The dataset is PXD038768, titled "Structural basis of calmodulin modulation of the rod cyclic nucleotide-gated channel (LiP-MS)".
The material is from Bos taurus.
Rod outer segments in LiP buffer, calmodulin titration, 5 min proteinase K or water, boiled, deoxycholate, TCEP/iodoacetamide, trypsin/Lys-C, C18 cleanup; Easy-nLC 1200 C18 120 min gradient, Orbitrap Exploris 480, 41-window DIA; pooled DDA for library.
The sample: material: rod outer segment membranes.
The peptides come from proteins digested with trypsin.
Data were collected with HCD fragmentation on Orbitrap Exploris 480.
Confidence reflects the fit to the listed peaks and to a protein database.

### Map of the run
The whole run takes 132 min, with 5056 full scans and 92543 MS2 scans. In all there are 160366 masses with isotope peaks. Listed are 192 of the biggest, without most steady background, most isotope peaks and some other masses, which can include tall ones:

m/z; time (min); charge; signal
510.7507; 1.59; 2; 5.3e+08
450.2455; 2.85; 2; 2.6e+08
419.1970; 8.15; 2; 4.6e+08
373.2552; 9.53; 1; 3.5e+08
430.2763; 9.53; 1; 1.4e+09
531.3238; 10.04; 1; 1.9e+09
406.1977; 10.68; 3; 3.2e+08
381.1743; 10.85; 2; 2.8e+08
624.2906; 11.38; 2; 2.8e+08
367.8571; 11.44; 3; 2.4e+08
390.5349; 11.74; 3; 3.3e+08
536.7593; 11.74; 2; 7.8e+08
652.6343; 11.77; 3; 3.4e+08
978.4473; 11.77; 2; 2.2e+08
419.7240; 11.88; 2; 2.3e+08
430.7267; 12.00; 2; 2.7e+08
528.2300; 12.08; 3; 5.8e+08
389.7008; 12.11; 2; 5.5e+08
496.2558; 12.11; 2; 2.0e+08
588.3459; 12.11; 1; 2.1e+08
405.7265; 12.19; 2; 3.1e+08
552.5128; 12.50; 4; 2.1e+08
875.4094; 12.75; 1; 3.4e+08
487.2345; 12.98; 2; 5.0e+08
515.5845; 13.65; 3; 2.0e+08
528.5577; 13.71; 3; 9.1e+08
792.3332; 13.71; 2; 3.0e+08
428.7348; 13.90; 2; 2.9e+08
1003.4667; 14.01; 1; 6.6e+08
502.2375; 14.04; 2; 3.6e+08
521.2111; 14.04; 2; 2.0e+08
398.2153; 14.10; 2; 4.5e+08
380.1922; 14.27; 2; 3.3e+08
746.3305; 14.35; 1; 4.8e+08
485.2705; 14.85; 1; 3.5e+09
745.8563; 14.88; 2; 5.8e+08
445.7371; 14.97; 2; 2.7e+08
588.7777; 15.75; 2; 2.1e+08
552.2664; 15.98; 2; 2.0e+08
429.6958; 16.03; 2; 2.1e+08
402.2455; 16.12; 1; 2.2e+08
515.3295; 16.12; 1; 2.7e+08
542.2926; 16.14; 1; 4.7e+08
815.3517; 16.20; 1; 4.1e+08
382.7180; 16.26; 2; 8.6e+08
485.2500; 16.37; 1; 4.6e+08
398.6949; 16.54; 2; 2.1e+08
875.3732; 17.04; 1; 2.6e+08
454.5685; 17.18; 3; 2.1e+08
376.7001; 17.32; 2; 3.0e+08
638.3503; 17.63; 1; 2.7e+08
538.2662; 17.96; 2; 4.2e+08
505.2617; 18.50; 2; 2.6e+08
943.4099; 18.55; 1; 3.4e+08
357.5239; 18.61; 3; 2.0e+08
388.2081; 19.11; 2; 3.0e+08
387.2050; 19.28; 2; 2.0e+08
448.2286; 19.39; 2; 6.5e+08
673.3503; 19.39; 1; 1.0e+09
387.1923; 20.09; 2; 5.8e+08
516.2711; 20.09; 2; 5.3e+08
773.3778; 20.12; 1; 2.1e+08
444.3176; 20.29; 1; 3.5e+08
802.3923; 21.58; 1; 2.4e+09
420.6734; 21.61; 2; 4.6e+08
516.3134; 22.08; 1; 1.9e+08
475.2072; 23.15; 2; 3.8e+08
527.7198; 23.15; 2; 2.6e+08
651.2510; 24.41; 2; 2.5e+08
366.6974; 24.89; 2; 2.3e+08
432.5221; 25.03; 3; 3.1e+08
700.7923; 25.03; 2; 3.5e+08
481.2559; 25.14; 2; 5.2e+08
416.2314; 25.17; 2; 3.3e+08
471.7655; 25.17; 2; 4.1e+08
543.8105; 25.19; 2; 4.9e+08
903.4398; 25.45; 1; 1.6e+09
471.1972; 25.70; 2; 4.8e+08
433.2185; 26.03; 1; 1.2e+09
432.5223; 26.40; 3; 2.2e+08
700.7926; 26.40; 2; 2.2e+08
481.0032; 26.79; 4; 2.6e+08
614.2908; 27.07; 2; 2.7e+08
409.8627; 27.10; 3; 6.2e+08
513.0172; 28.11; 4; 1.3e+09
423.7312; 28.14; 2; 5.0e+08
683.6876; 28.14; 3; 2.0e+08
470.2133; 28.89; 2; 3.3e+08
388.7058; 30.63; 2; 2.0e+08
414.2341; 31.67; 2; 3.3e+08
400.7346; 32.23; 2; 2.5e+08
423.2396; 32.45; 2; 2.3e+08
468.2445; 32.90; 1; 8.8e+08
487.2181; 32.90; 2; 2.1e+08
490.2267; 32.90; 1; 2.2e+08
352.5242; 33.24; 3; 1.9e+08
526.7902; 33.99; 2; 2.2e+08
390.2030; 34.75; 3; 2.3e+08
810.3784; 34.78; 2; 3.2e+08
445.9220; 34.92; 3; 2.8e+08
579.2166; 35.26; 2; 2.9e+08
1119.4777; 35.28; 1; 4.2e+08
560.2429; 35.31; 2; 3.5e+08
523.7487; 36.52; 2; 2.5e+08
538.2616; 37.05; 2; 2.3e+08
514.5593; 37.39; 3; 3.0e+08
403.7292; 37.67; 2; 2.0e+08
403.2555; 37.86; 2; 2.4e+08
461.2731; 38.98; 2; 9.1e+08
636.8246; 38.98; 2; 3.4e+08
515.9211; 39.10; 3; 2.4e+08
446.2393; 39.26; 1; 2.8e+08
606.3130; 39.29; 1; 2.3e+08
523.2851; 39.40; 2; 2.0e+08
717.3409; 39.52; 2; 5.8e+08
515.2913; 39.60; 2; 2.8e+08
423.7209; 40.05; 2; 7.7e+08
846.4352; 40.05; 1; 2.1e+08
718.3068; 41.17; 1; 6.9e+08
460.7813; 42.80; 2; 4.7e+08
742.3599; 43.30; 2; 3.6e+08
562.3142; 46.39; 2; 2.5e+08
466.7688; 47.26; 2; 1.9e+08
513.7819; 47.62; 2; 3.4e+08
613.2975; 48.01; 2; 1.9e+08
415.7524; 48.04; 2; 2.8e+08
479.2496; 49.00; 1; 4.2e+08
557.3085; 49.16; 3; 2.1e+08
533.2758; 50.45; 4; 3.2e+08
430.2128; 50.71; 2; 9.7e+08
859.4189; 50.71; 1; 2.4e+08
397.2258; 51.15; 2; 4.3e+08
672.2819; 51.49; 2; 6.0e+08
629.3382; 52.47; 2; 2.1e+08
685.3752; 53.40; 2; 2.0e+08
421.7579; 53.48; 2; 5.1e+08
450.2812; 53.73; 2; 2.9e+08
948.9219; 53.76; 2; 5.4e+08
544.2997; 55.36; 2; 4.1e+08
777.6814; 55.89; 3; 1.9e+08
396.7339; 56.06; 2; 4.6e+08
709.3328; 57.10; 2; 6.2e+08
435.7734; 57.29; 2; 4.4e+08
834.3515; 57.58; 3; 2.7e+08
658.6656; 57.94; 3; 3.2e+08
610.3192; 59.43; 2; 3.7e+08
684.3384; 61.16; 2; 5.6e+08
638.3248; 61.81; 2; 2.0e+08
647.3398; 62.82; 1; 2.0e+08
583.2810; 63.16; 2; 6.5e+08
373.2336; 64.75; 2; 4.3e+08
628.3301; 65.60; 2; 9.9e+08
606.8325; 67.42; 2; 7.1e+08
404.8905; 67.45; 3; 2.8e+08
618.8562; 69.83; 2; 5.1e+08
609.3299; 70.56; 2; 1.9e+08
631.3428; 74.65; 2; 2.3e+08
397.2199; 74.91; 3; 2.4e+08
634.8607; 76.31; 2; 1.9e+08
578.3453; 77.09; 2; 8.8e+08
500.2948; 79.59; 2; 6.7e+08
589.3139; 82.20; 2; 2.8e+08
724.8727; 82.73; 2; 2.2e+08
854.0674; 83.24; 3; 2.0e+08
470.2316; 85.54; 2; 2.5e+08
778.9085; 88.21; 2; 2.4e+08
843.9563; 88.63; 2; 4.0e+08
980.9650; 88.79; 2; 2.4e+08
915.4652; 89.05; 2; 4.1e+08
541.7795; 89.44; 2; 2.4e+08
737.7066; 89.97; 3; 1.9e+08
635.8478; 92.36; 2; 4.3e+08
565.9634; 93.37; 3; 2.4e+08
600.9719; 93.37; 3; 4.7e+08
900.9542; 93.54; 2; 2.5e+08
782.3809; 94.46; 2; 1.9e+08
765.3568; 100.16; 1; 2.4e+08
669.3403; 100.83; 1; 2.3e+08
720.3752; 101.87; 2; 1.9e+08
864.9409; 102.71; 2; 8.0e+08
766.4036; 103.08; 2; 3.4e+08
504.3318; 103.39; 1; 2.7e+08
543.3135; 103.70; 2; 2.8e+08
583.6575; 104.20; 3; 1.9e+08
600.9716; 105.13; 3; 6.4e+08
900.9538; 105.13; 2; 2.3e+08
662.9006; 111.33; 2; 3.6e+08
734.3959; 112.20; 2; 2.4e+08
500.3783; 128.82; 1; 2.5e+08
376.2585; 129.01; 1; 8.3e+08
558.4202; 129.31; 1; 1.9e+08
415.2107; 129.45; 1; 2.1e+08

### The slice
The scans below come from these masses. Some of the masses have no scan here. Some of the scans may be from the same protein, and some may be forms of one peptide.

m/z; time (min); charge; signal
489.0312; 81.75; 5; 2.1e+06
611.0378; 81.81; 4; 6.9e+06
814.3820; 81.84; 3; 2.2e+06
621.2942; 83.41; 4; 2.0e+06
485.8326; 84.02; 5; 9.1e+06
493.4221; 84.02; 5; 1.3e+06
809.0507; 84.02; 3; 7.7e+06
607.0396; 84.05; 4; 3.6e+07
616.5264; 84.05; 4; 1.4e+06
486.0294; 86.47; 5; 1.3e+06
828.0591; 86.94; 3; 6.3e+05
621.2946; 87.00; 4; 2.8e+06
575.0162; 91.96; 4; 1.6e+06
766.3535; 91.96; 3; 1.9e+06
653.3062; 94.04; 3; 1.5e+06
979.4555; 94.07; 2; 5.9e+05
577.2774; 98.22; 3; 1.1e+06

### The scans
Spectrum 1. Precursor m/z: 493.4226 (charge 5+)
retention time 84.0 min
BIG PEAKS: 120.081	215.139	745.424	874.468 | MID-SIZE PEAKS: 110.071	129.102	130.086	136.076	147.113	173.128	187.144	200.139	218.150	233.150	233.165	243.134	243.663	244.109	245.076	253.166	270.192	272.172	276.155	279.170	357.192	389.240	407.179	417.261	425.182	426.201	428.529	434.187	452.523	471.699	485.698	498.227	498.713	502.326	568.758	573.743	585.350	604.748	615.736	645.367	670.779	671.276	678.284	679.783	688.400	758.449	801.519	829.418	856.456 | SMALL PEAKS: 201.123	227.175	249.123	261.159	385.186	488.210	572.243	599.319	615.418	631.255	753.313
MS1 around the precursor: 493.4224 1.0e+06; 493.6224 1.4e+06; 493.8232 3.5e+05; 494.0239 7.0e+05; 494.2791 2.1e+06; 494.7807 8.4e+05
Assignments: {"y1": 147.113, "y2": 218.150, "y7++": 426.201, "y9++": 498.227, "y11++": 631.255, "y12++": 679.783, "y13++": 753.313, "b2": 270.192, "b3": 417.261, "b5": 585.350, "b7": 829.418, "b11++": 678.284, "y1-H2O": 129.102, "y1-NH3": 130.086, "y2-H2O": 200.139, "y2-NH3": 201.123, "y12-H2O++": 670.779, "y12-NH3++": 671.276, "b2-NH3": 253.166, "imm(H)": 110.071, "imm(F)": 120.081}
ID: LRFPAEDEFPDLSGHNNHMAK + a calcium ion in place of two protons (+37.947 Da) (site open), 90%

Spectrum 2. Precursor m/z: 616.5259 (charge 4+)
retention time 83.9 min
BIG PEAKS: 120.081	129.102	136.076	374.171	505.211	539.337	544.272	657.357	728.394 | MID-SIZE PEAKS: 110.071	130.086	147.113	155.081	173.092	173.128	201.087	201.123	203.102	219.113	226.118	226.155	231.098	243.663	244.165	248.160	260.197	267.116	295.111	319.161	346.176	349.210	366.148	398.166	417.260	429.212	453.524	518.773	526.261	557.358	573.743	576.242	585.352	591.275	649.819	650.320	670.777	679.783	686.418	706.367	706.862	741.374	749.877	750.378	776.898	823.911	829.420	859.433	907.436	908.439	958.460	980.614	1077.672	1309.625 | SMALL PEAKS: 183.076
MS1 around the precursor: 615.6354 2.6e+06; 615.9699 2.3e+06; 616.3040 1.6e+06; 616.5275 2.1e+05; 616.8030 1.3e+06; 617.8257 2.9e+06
Assignments: {"y1": 147.113, "y12++": 679.783, "y12+++": 453.524, "b3": 417.260, "b5": 585.352, "b7": 829.420, "b8": 958.460, "y1-H2O": 129.102, "y1-NH3": 130.086, "y2-NH3": 201.123, "y12-H2O++": 670.777, "a5": 557.358, "internal-EFP": 374.171, "imm(H)": 110.071, "imm(F)": 120.081}
ID: LRFPAEDEFPDLSGHNNHMAK, carrying a calcium ion in place of two protons (+37.947 Da) at an undetermined site, 40%; or none of these, 60%

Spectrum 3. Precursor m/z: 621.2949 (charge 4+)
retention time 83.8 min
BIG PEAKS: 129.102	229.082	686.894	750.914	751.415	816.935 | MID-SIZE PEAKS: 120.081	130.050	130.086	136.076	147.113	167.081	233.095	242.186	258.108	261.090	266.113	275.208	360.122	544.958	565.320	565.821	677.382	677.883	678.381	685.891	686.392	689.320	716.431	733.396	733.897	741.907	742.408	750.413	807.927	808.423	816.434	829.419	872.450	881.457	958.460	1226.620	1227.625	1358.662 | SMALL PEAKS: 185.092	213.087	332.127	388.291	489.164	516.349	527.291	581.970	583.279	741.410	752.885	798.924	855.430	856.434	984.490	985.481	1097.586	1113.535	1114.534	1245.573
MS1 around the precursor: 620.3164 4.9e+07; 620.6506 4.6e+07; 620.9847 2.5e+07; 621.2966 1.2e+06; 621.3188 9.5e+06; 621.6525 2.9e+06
Assignments: {"y1": 147.113, "y10++": 583.279, "y12++": 689.320, "b7": 829.419, "b8": 958.460, "y1-H2O": 129.102, "y1-NH3": 130.086, "imm(F)": 120.081}
ID: LRFPAEDEFPDLSGHNNH(cam)MAK, 20%; or LRFPAEDEFPDLSGH(cam)NNHMAK, 15%; or none of these, 65%

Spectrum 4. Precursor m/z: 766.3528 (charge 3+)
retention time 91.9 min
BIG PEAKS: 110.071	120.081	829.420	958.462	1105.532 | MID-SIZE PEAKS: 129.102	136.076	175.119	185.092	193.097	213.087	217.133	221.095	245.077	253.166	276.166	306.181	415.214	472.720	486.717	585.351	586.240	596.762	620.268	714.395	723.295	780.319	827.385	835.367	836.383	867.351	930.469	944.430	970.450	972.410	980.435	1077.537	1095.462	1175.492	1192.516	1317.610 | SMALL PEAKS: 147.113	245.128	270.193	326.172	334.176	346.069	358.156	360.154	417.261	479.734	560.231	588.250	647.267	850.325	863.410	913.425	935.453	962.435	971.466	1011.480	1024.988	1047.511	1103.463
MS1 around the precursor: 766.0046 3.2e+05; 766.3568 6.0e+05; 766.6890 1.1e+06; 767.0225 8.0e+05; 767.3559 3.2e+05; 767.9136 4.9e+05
Compared with scan 1, the neutral mass is about 166.04 Da lighter. Shared peaks include that scan's b2, b3, b5 and b7. Moved by the same mass, divided by the ion's charge: scan 1's y12++ to 596.762 (y11++ here).
Assignments: {"y2": 221.095, "y3": 358.156, "y5": 586.240, "y6": 723.295, "y7": 780.319, "y8": 867.351, "y9": 980.435, "y10": 1095.462, "y11": 1192.516, "y11++": 596.762, "b2": 270.193, "b3": 417.261, "b5": 585.351, "b6": 714.395, "b7": 829.420, "b7++": 415.214, "b8": 958.462, "b8++": 479.734, "b9": 1105.532, "b11": 1317.610, "b16++": 913.425, "b17++": 970.450, "y8-NH3": 850.325, "y11-NH3": 1175.492, "y11-NH3++": 588.250, "b2-NH3": 253.166, "a8": 930.469, "a9": 1077.537, "internal-PD-CO": 185.092, "internal-PD": 213.087, "internal-FP-CO": 217.133, "internal-ED": 245.077, "internal-FP": 245.128, "internal-PDL": 326.172, "internal-FPD": 360.154, "imm(H)": 110.071, "imm(F)": 120.081}
ID: LRFPAEDEFPDLSGHNNHMA, 99%

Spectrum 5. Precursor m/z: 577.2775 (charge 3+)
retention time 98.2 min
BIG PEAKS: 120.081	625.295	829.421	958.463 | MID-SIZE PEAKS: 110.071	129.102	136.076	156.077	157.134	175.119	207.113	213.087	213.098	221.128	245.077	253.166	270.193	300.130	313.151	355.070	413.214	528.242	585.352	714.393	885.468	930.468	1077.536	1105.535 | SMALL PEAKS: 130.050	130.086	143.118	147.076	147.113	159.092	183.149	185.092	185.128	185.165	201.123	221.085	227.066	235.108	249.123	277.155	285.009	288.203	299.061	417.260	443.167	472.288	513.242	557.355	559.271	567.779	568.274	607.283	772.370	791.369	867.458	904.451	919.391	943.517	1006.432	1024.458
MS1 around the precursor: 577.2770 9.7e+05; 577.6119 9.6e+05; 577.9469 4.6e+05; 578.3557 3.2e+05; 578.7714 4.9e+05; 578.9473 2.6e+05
Against scan 4, this peptide measures about 567.23 Da lighter. Shared peaks include scan 4's b2, b3, b5, b6, b7, b8 and b9. Shifted by that mass: scan 4's y7 to 213.098 (y2 here), y8 to 300.130 (y3 here), y9 to 413.214 (y4 here), y10 to 528.242 (y5 here), y11 to 625.295 (y6 here).
Assignments: {"y1": 156.077, "y2": 213.098, "y3": 300.130, "y4": 413.214, "y4++": 207.113, "y5": 528.242, "y6": 625.295, "y6++": 313.151, "y7": 772.370, "b2": 270.193, "b3": 417.260, "b5": 585.352, "b6": 714.393, "b7": 829.421, "b8": 958.463, "b9": 1105.535, "y6-H2O": 607.283, "b2-NH3": 253.166, "a5": 557.355, "a8": 930.468, "a9": 1077.536, "internal-PD-CO": 185.092, "internal-LS": 201.123, "internal-PD": 213.087, "internal-ED-H2O": 227.066, "internal-ED": 245.077, "imm(H)": 110.071, "imm(F)": 120.081}
ID: LRFPAEDEFPDLSGH, 99%

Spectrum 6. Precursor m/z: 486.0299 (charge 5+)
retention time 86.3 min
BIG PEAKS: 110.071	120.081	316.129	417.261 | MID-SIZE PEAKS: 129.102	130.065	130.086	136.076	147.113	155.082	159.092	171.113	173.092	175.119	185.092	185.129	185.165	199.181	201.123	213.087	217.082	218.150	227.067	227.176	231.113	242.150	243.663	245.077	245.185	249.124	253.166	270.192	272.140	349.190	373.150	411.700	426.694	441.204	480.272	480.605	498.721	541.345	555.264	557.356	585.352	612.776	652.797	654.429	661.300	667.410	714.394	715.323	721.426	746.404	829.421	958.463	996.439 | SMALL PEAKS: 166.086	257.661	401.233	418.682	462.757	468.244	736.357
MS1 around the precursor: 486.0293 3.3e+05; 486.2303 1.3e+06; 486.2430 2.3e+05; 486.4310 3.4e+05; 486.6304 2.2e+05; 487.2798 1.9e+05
Assignments: {"y1": 147.113, "y2": 218.150, "y3": 349.190, "y6": 715.323, "y7++": 426.694, "y9": 996.439, "y9++": 498.721, "y10++": 555.264, "y11++": 612.776, "y12++": 661.300, "y12+++": 441.204, "b2": 270.192, "b3": 417.261, "b4++": 257.661, "b5": 585.352, "b6": 714.394, "b7": 829.421, "b8": 958.463, "y1-H2O": 129.102, "y1-NH3": 130.086, "y2-NH3": 201.123, "b2-NH3": 253.166, "a5": 557.356, "internal-PD-CO": 185.092, "internal-PD": 213.087, "internal-ED-CO": 217.082, "internal-ED-H2O": 227.067, "internal-ED": 245.077, "imm(H)": 110.071, "imm(F)": 120.081}
ID: LRFPAEDEFPDLSGHNN(deam)HMAK, 50%; or LRFPAEDEFPDLSGHN(deam)NHMAK, 50%

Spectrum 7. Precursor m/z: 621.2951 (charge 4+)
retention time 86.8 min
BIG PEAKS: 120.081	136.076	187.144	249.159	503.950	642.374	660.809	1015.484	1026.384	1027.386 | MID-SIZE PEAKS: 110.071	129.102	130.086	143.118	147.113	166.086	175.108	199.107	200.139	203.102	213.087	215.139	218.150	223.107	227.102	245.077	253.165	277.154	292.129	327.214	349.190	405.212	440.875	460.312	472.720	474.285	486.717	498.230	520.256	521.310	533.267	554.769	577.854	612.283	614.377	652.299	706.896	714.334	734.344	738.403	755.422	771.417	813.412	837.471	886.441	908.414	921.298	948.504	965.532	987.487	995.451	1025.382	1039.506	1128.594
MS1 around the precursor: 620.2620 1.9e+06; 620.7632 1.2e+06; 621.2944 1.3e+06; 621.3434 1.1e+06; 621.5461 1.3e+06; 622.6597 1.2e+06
Relative to scan 1, the neutral mass is about 19.07 Da heavier. Shared peaks include scan 1's y1, y2 and y9++.
Assignments: {"y1": 147.113, "y2": 218.150, "y3": 349.190, "y6": 714.334, "y8": 908.414, "y9": 995.451, "y9++": 498.230, "y10++": 554.769, "y11++": 612.283, "y12++": 660.809, "y12+++": 440.875, "y13++": 734.344, "b2": 327.214, "b3": 474.285, "b5": 642.374, "b6": 771.417, "b7": 886.441, "b8": 1015.484, "y1-H2O": 129.102, "y1-NH3": 130.086, "y2-H2O": 200.139, "y12-NH3++": 652.299, "a1": 143.118, "a5": 614.377, "a8": 987.487, "imm(H)": 110.071, "imm(F)": 120.081}
ID: (cam)-LRFPAEDEFPDLSGHNNHMAK, 70%; or none of these, 30%

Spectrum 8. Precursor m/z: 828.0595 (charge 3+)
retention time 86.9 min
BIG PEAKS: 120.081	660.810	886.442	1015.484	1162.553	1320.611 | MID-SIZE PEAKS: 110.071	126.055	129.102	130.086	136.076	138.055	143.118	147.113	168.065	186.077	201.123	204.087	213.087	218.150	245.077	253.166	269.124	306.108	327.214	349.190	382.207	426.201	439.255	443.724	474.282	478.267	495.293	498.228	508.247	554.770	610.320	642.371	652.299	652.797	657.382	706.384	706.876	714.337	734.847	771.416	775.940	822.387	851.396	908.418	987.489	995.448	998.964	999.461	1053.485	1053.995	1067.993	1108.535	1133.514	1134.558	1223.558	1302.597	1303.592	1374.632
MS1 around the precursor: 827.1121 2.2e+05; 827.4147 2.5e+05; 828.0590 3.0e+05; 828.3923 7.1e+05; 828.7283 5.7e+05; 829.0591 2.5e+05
Compared with scan 1, this peptide measures about 19.08 Da heavier. Recurring here: that scan's y1, y2, y7++ and y9++.
Assignments: {"y1": 147.113, "y2": 218.150, "y3": 349.190, "y6": 714.337, "y7": 851.396, "y7++": 426.201, "y8": 908.418, "y9": 995.448, "y9++": 498.228, "y10": 1108.535, "y10++": 554.770, "y11": 1223.558, "y12": 1320.611, "y12++": 660.810, "b2": 327.214, "b3": 474.282, "b5": 642.371, "b6": 771.416, "b7": 886.442, "b7++": 443.724, "b8": 1015.484, "b8++": 508.247, "b9": 1162.553, "b11": 1374.632, "b17++": 998.964, "y1-H2O": 129.102, "y1-NH3": 130.086, "y2-NH3": 201.123, "y12-H2O": 1302.597, "y12-NH3": 1303.592, "y12-NH3++": 652.299, "a1": 143.118, "a8": 987.489, "a9": 1134.558, "parent-NH3+++": 822.387, "internal-PD": 213.087, "internal-ED": 245.077, "imm(H)": 110.071, "imm(F)": 120.081, "y12-NH3++ 13C": 652.797, "b17++ 13C": 999.461}
ID: (cam)-LRFPAEDEFPDLSGHNNHMAK, 70%; or none of these, 30%

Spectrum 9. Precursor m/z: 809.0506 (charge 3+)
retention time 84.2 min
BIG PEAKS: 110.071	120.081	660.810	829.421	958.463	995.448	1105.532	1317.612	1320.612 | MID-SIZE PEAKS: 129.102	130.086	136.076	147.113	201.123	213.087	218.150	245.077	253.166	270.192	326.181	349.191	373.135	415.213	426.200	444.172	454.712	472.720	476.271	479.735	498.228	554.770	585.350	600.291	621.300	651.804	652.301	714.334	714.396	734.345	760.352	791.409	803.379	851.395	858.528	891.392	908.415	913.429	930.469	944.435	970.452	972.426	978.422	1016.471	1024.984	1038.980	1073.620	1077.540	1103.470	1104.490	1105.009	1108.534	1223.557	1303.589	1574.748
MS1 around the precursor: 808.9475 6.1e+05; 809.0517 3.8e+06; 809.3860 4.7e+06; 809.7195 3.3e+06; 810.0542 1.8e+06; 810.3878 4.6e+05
Against scan 1, this peptide measures about 37.95 Da lighter. The peaks in common include scan 1's b2, b5, b7, y1, y2, y7++ and y9++. Moved by the same mass, divided by the ion's charge: scan 1's y12++ to 660.810, y13++ to 734.345.
Assignments: {"y1": 147.113, "y2": 218.150, "y3": 349.191, "y5": 600.291, "y6": 714.334, "y7": 851.395, "y7++": 426.200, "y8": 908.415, "y8++": 454.712, "y9": 995.448, "y9++": 498.228, "y10": 1108.534, "y10++": 554.770, "y11": 1223.557, "y12": 1320.612, "y12++": 660.810, "y13++": 734.345, "b2": 270.192, "b5": 585.350, "b6": 714.396, "b7": 829.421, "b7++": 415.213, "b8": 958.463, "b8++": 479.735, "b9": 1105.532, "b11": 1317.612, "b14": 1574.748, "b16++": 913.429, "b17++": 970.452, "b18++": 1038.980, "b19++": 1104.490, "y1-H2O": 129.102, "y1-NH3": 130.086, "y2-NH3": 201.123, "y8-NH3": 891.392, "y9-NH3": 978.422, "y12-NH3": 1303.589, "y12-H2O++": 651.804, "y12-NH3++": 652.301, "b2-NH3": 253.166, "a8": 930.469, "a9": 1077.540, "parent-NH3+++": 803.379, "internal-PD": 213.087, "internal-ED": 245.077, "imm(H)": 110.071, "imm(F)": 120.081}
ID: LRFPAEDEFPDLSGHNNHMAK, 99%

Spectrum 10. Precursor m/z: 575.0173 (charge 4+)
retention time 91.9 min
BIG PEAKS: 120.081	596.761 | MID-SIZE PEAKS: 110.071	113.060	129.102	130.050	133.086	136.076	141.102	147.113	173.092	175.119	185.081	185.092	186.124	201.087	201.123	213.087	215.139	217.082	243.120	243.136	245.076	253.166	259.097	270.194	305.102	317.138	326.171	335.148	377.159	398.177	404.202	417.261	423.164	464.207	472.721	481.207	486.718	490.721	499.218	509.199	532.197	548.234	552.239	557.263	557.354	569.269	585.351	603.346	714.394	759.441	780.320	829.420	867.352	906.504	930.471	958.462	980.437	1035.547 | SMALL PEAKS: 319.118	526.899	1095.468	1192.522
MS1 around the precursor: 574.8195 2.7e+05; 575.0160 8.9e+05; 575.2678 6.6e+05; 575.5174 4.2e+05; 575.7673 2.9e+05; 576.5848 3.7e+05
The same neutral mass as scan 4, at another charge and at about the same time. Recurring here: scan 4's b7, b8, y7, y8, y9, y10, y11 and y11++.
Assignments: {"y7": 780.320, "y8": 867.352, "y9": 980.437, "y9++": 490.721, "y10": 1095.468, "y10++": 548.234, "y11": 1192.522, "y11++": 596.761, "y11+++": 398.177, "b2": 270.194, "b3": 417.261, "b5": 585.351, "b6": 714.394, "b7": 829.420, "b8": 958.462, "b2-NH3": 253.166, "a5": 557.354, "a8": 930.471, "internal-AE-CO": 173.092, "internal-PD-CO": 185.092, "internal-AE": 201.087, "internal-LS": 201.123, "internal-PD": 213.087, "internal-ED-CO": 217.082, "internal-ED": 245.076, "internal-PDL": 326.171, "imm(H)": 110.071, "imm(F)": 120.081}
ID: LRFPAEDEFPDLSGHNNHMA, 99%

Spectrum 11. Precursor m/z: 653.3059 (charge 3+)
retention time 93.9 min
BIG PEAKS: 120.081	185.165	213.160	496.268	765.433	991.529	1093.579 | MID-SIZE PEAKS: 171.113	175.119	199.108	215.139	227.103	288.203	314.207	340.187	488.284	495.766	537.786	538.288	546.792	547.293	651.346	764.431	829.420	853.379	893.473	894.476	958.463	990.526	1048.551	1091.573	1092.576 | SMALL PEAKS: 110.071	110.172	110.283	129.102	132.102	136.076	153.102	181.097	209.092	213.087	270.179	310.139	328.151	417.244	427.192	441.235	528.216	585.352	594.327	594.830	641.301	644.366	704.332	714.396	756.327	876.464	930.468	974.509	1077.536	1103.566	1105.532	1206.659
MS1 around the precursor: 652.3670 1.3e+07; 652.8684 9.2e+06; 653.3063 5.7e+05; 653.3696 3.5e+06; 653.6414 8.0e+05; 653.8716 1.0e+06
Relative to scan 5, this peptide measures about 228.09 Da heavier. Recurring here: scan 5's b5, b6, b7, b8 and b9. Shifted by that mass, divided by the ion's charge: that scan's y3 to 528.216 (y5 here), y4 to 641.301 (y6 here), y5 to 756.327 (y7 here), y6 to 853.379 (y8 here), y6++ to 427.192 (y8++ here).
Assignments: {"y5": 528.216, "y6": 641.301, "y7": 756.327, "y8": 853.379, "y8++": 427.192, "b5": 585.352, "b6": 714.396, "b7": 829.420, "b8": 958.463, "b9": 1105.532, "a8": 930.468, "a9": 1077.536, "imm(H)": 110.071, "imm(F)": 120.081}
ID: LRFPAEDEFPDLSGHNN, 90%

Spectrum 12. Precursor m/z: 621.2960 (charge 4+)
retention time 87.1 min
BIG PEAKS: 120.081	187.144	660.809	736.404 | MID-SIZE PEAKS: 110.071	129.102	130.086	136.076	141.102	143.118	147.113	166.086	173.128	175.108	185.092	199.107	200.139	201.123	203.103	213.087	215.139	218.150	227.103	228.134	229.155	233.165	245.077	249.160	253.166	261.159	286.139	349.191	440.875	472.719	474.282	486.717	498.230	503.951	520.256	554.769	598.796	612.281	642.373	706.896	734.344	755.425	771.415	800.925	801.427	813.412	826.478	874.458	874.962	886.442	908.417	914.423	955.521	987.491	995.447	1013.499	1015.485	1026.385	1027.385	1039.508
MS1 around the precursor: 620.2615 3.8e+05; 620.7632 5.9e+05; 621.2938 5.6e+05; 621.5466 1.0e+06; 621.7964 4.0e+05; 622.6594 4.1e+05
Against scan 9, this peptide measures about 57.02 Da heavier. Recurring here: that scan's y2, y3, y8, y9, y9++, y10++, y12++ and y13++. Moved by the same mass: scan 9's b5 to 642.373, b6 to 771.415, b7 to 886.442, b8 to 1015.485.
Assignments: {"y1": 147.113, "y2": 218.150, "y3": 349.191, "y8": 908.417, "y9": 995.447, "y9++": 498.230, "y10++": 554.769, "y11++": 612.281, "y12++": 660.809, "y12+++": 440.875, "y13++": 734.344, "b3": 474.282, "b5": 642.373, "b6": 771.415, "b7": 886.442, "b8": 1015.485, "y1-H2O": 129.102, "y1-NH3": 130.086, "y2-H2O": 200.139, "y2-NH3": 201.123, "a1": 143.118, "a8": 987.491, "internal-PD-CO": 185.092, "internal-PD": 213.087, "internal-ED": 245.077, "imm(H)": 110.071, "imm(F)": 120.081}
ID: (cam)-LRFPAEDEFPDLSGHNNHMAK, 50%; or none of these, 50%

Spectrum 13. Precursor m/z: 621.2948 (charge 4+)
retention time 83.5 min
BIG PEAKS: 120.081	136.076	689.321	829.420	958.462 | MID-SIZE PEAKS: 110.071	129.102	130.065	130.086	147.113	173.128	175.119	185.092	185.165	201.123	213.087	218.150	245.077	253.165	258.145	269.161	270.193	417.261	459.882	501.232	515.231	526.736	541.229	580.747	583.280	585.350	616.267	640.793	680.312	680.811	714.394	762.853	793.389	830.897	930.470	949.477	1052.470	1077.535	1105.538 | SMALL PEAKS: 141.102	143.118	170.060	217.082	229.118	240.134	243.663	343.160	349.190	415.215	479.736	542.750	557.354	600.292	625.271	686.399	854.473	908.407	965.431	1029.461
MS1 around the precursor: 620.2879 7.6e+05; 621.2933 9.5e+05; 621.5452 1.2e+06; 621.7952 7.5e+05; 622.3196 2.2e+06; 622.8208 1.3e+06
Against scan 9, the neutral mass is about 57.02 Da heavier. The peaks in common include scan 9's b7++, b8, b8++, b9, y1, y2, y3 and y5. Shifted by that mass, divided by the ion's charge: that scan's y7 to 908.407, y8 to 965.431, y9 to 1052.470, y9++ to 526.736, y10++ to 583.280.
Assignments: {"y1": 147.113, "y2": 218.150, "y3": 349.190, "y5": 600.292, "y7": 908.407, "y8": 965.431, "y9": 1052.470, "y9++": 526.736, "y10++": 583.280, "y11++": 640.793, "y12++": 689.321, "y12+++": 459.882, "y13++": 762.853, "b2": 270.193, "b3": 417.261, "b5": 585.350, "b6": 714.394, "b7": 829.420, "b7++": 415.215, "b8": 958.462, "b8++": 479.736, "b9": 1105.538, "y1-H2O": 129.102, "y1-NH3": 130.086, "y2-NH3": 201.123, "y12-H2O++": 680.312, "y12-NH3++": 680.811, "b2-NH3": 253.165, "a5": 557.354, "a6": 686.399, "a8": 930.470, "a9": 1077.535, "internal-PD-CO": 185.092, "internal-PD": 213.087, "internal-ED-CO": 217.082, "internal-DL": 229.118, "internal-LSG-H2O": 240.134, "internal-ED": 245.077, "internal-LSG": 258.145, "imm(H)": 110.071, "imm(F)": 120.081}
ID: LRFPAEDEFPDLSGH(cam)NNHMAK, 65%; or LRFPAEDEFPDLSGHNNH(cam)MAK, 10%; or none of these, 25%

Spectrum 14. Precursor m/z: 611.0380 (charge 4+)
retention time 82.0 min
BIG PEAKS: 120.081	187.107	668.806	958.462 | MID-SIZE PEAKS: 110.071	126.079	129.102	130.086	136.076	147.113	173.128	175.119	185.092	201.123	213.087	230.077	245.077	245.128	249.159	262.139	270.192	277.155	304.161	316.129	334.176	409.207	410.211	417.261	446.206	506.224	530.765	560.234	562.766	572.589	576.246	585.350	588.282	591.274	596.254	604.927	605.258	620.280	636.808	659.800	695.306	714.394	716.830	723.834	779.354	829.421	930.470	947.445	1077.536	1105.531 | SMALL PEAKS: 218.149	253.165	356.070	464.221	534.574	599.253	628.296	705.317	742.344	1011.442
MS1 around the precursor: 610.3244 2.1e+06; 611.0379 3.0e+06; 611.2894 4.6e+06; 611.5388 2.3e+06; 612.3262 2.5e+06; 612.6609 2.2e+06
Relative to scan 9, the neutral mass is about 15.99 Da heavier. The peaks in common include scan 9's b2, b5, b6, b7, b8, b9, y1 and y2. Moved by the same mass, divided by the ion's charge: that scan's y9 to 1011.442, y9++ to 506.224, y10++ to 562.766, y12++ to 668.806, y13++ to 742.344.
Assignments: {"y1": 147.113, "y2": 218.149, "y9": 1011.442, "y9++": 506.224, "y10++": 562.766, "y11++": 620.280, "y12++": 668.806, "y12+++": 446.206, "y13++": 742.344, "b2": 270.192, "b3": 417.261, "b5": 585.350, "b6": 714.394, "b7": 829.421, "b8": 958.462, "b9": 1105.531, "y1-H2O": 129.102, "y1-NH3": 130.086, "y2-NH3": 201.123, "y9-CH4SO": 947.445, "y10-CH4SO++": 530.765, "y11-CH4SO++": 588.282, "y12-CH4SO++": 636.808, "y12-H2O++": 659.800, "b2-NH3": 253.165, "a8": 930.470, "a9": 1077.536, "internal-PD-CO": 185.092, "internal-PD": 213.087, "internal-ED": 245.077, "internal-FP": 245.128, "imm(H)": 110.071, "imm(F)": 120.081}
ID: LRFPAEDEFPDLSGHNNHM(ox)AK, 98%

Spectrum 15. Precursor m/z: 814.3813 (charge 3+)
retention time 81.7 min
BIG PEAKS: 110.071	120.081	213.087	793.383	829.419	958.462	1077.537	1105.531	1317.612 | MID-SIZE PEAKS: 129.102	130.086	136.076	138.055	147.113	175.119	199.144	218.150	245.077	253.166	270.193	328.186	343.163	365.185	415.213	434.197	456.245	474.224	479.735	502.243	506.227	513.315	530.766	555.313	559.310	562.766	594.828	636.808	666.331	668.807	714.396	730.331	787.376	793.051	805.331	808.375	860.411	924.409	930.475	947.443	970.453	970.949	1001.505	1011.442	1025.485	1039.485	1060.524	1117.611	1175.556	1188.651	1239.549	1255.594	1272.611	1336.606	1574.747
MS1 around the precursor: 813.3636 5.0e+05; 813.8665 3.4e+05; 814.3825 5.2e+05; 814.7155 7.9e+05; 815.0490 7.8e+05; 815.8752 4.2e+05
Same neutral mass as scan 14, at another charge and at about the same time. Shared peaks include that scan's b8, b9, y1, y2, y9, y9++, y10++ and y12++.
Assignments: {"y1": 147.113, "y2": 218.150, "y3": 365.185, "y4": 502.243, "y6": 730.331, "y7++": 434.197, "y8": 924.409, "y9": 1011.442, "y9++": 506.227, "y10++": 562.766, "y11": 1239.549, "y12": 1336.606, "y12++": 668.807, "b2": 270.193, "b6": 714.396, "b7": 829.419, "b7++": 415.213, "b8": 958.462, "b8++": 479.735, "b9": 1105.531, "b11": 1317.612, "b14": 1574.747, "b17++": 970.453, "y1-H2O": 129.102, "y1-NH3": 130.086, "y6-CH4SO": 666.331, "y8-CH4SO": 860.411, "y9-CH4SO": 947.443, "y9-CH4SO++": 474.224, "y10-CH4SO": 1060.524, "y10-CH4SO++": 530.766, "y11-CH4SO": 1175.556, "y12-CH4SO": 1272.611, "y12-CH4SO++": 636.808, "b2-NH3": 253.166, "a9": 1077.537, "parent-CH4SO+++": 793.051, "parent-H2O+++": 808.375, "internal-PD": 213.087, "internal-ED": 245.077, "imm(H)": 110.071, "imm(F)": 120.081, "parent-CH4SO+++ 13C": 793.383, "b17++ 13C": 970.949}
ID: LRFPAEDEFPDLSGHNNHM(ox)AK, 99%

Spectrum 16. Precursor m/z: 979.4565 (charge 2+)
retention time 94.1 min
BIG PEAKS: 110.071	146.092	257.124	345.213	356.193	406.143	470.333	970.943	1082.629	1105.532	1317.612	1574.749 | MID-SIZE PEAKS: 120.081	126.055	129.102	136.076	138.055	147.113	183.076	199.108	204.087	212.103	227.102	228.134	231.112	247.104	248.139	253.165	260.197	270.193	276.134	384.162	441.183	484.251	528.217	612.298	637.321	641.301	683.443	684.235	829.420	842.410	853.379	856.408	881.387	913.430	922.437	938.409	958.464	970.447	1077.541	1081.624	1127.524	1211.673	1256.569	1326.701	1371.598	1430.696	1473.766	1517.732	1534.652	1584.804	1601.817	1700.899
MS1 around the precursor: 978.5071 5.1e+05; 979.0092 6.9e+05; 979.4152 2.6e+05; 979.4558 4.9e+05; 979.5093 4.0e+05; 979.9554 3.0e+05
Same neutral mass as scan 11, in a different charge state and at about the same time. The peaks in common include that scan's b7, b8, b9, y5, y6 and y8.
Assignments: {"y2": 247.104, "y3": 384.162, "y4": 441.183, "y5": 528.217, "y6": 641.301, "y8": 853.379, "b2": 270.193, "b7": 829.420, "b8": 958.464, "b9": 1105.532, "b11": 1317.612, "b12": 1430.696, "b13": 1517.732, "b14": 1574.749, "b15++": 856.408, "b16++": 913.430, "b2-NH3": 253.165, "a9": 1077.541, "parent-H2O++": 970.447, "parent-NH3++": 970.943, "imm(H)": 110.071, "imm(F)": 120.081}
ID: LRFPAEDEFPDLSGHNN, 99%

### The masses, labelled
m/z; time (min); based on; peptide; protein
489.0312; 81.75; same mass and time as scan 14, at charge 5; LRFPAEDEFPDLSGHNNHM(ox)AK; CKB
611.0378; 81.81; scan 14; LRFPAEDEFPDLSGHNNHM(ox)AK; CKB
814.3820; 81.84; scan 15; LRFPAEDEFPDLSGHNNHM(ox)AK; CKB
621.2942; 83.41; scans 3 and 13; LRFPAEDEFPDLSGH(cam)NNHMAK (uncertain); CKB, if the peptide is right
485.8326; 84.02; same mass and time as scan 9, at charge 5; LRFPAEDEFPDLSGHNNHMAK; CKB
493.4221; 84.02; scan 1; LRFPAEDEFPDLSGHNNHMAK with a calcium ion in place of two protons (+37.947 Da) (unlocalised); CKB
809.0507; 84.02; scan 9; LRFPAEDEFPDLSGHNNHMAK; CKB
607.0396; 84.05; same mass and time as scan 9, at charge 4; LRFPAEDEFPDLSGHNNHMAK; CKB
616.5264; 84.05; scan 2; LRFPAEDEFPDLSGHNNHMAK with a calcium ion in place of two protons (+37.947 Da); the site is not settled (only a guess); CKB, if the peptide is right
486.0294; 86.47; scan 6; LRFPAEDEFPDLSGHNN(deam)HMAK (site uncertain); CKB
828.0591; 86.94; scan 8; (cam)-LRFPAEDEFPDLSGHNNHMAK (uncertain); CKB, if the peptide is right
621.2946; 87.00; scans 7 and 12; (cam)-LRFPAEDEFPDLSGHNNHMAK (uncertain); CKB, if the peptide is right
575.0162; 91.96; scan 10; LRFPAEDEFPDLSGHNNHMA; CKB
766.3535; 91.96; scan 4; LRFPAEDEFPDLSGHNNHMA; CKB
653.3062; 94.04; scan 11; LRFPAEDEFPDLSGHNN; CKB
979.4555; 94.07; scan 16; LRFPAEDEFPDLSGHNN; CKB
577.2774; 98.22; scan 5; LRFPAEDEFPDLSGH; CKB

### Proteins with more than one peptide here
- Scans 1, 4, 5, 6, 9, 10, 11, 14, 15 and 16: 4 peptides of Creatine kinase B-type (CKB, Q5EA61). These scans cover residues 12-32 of its 381 residues. Scans 2, 3, 7, 8, 12 and 13 may belong here too.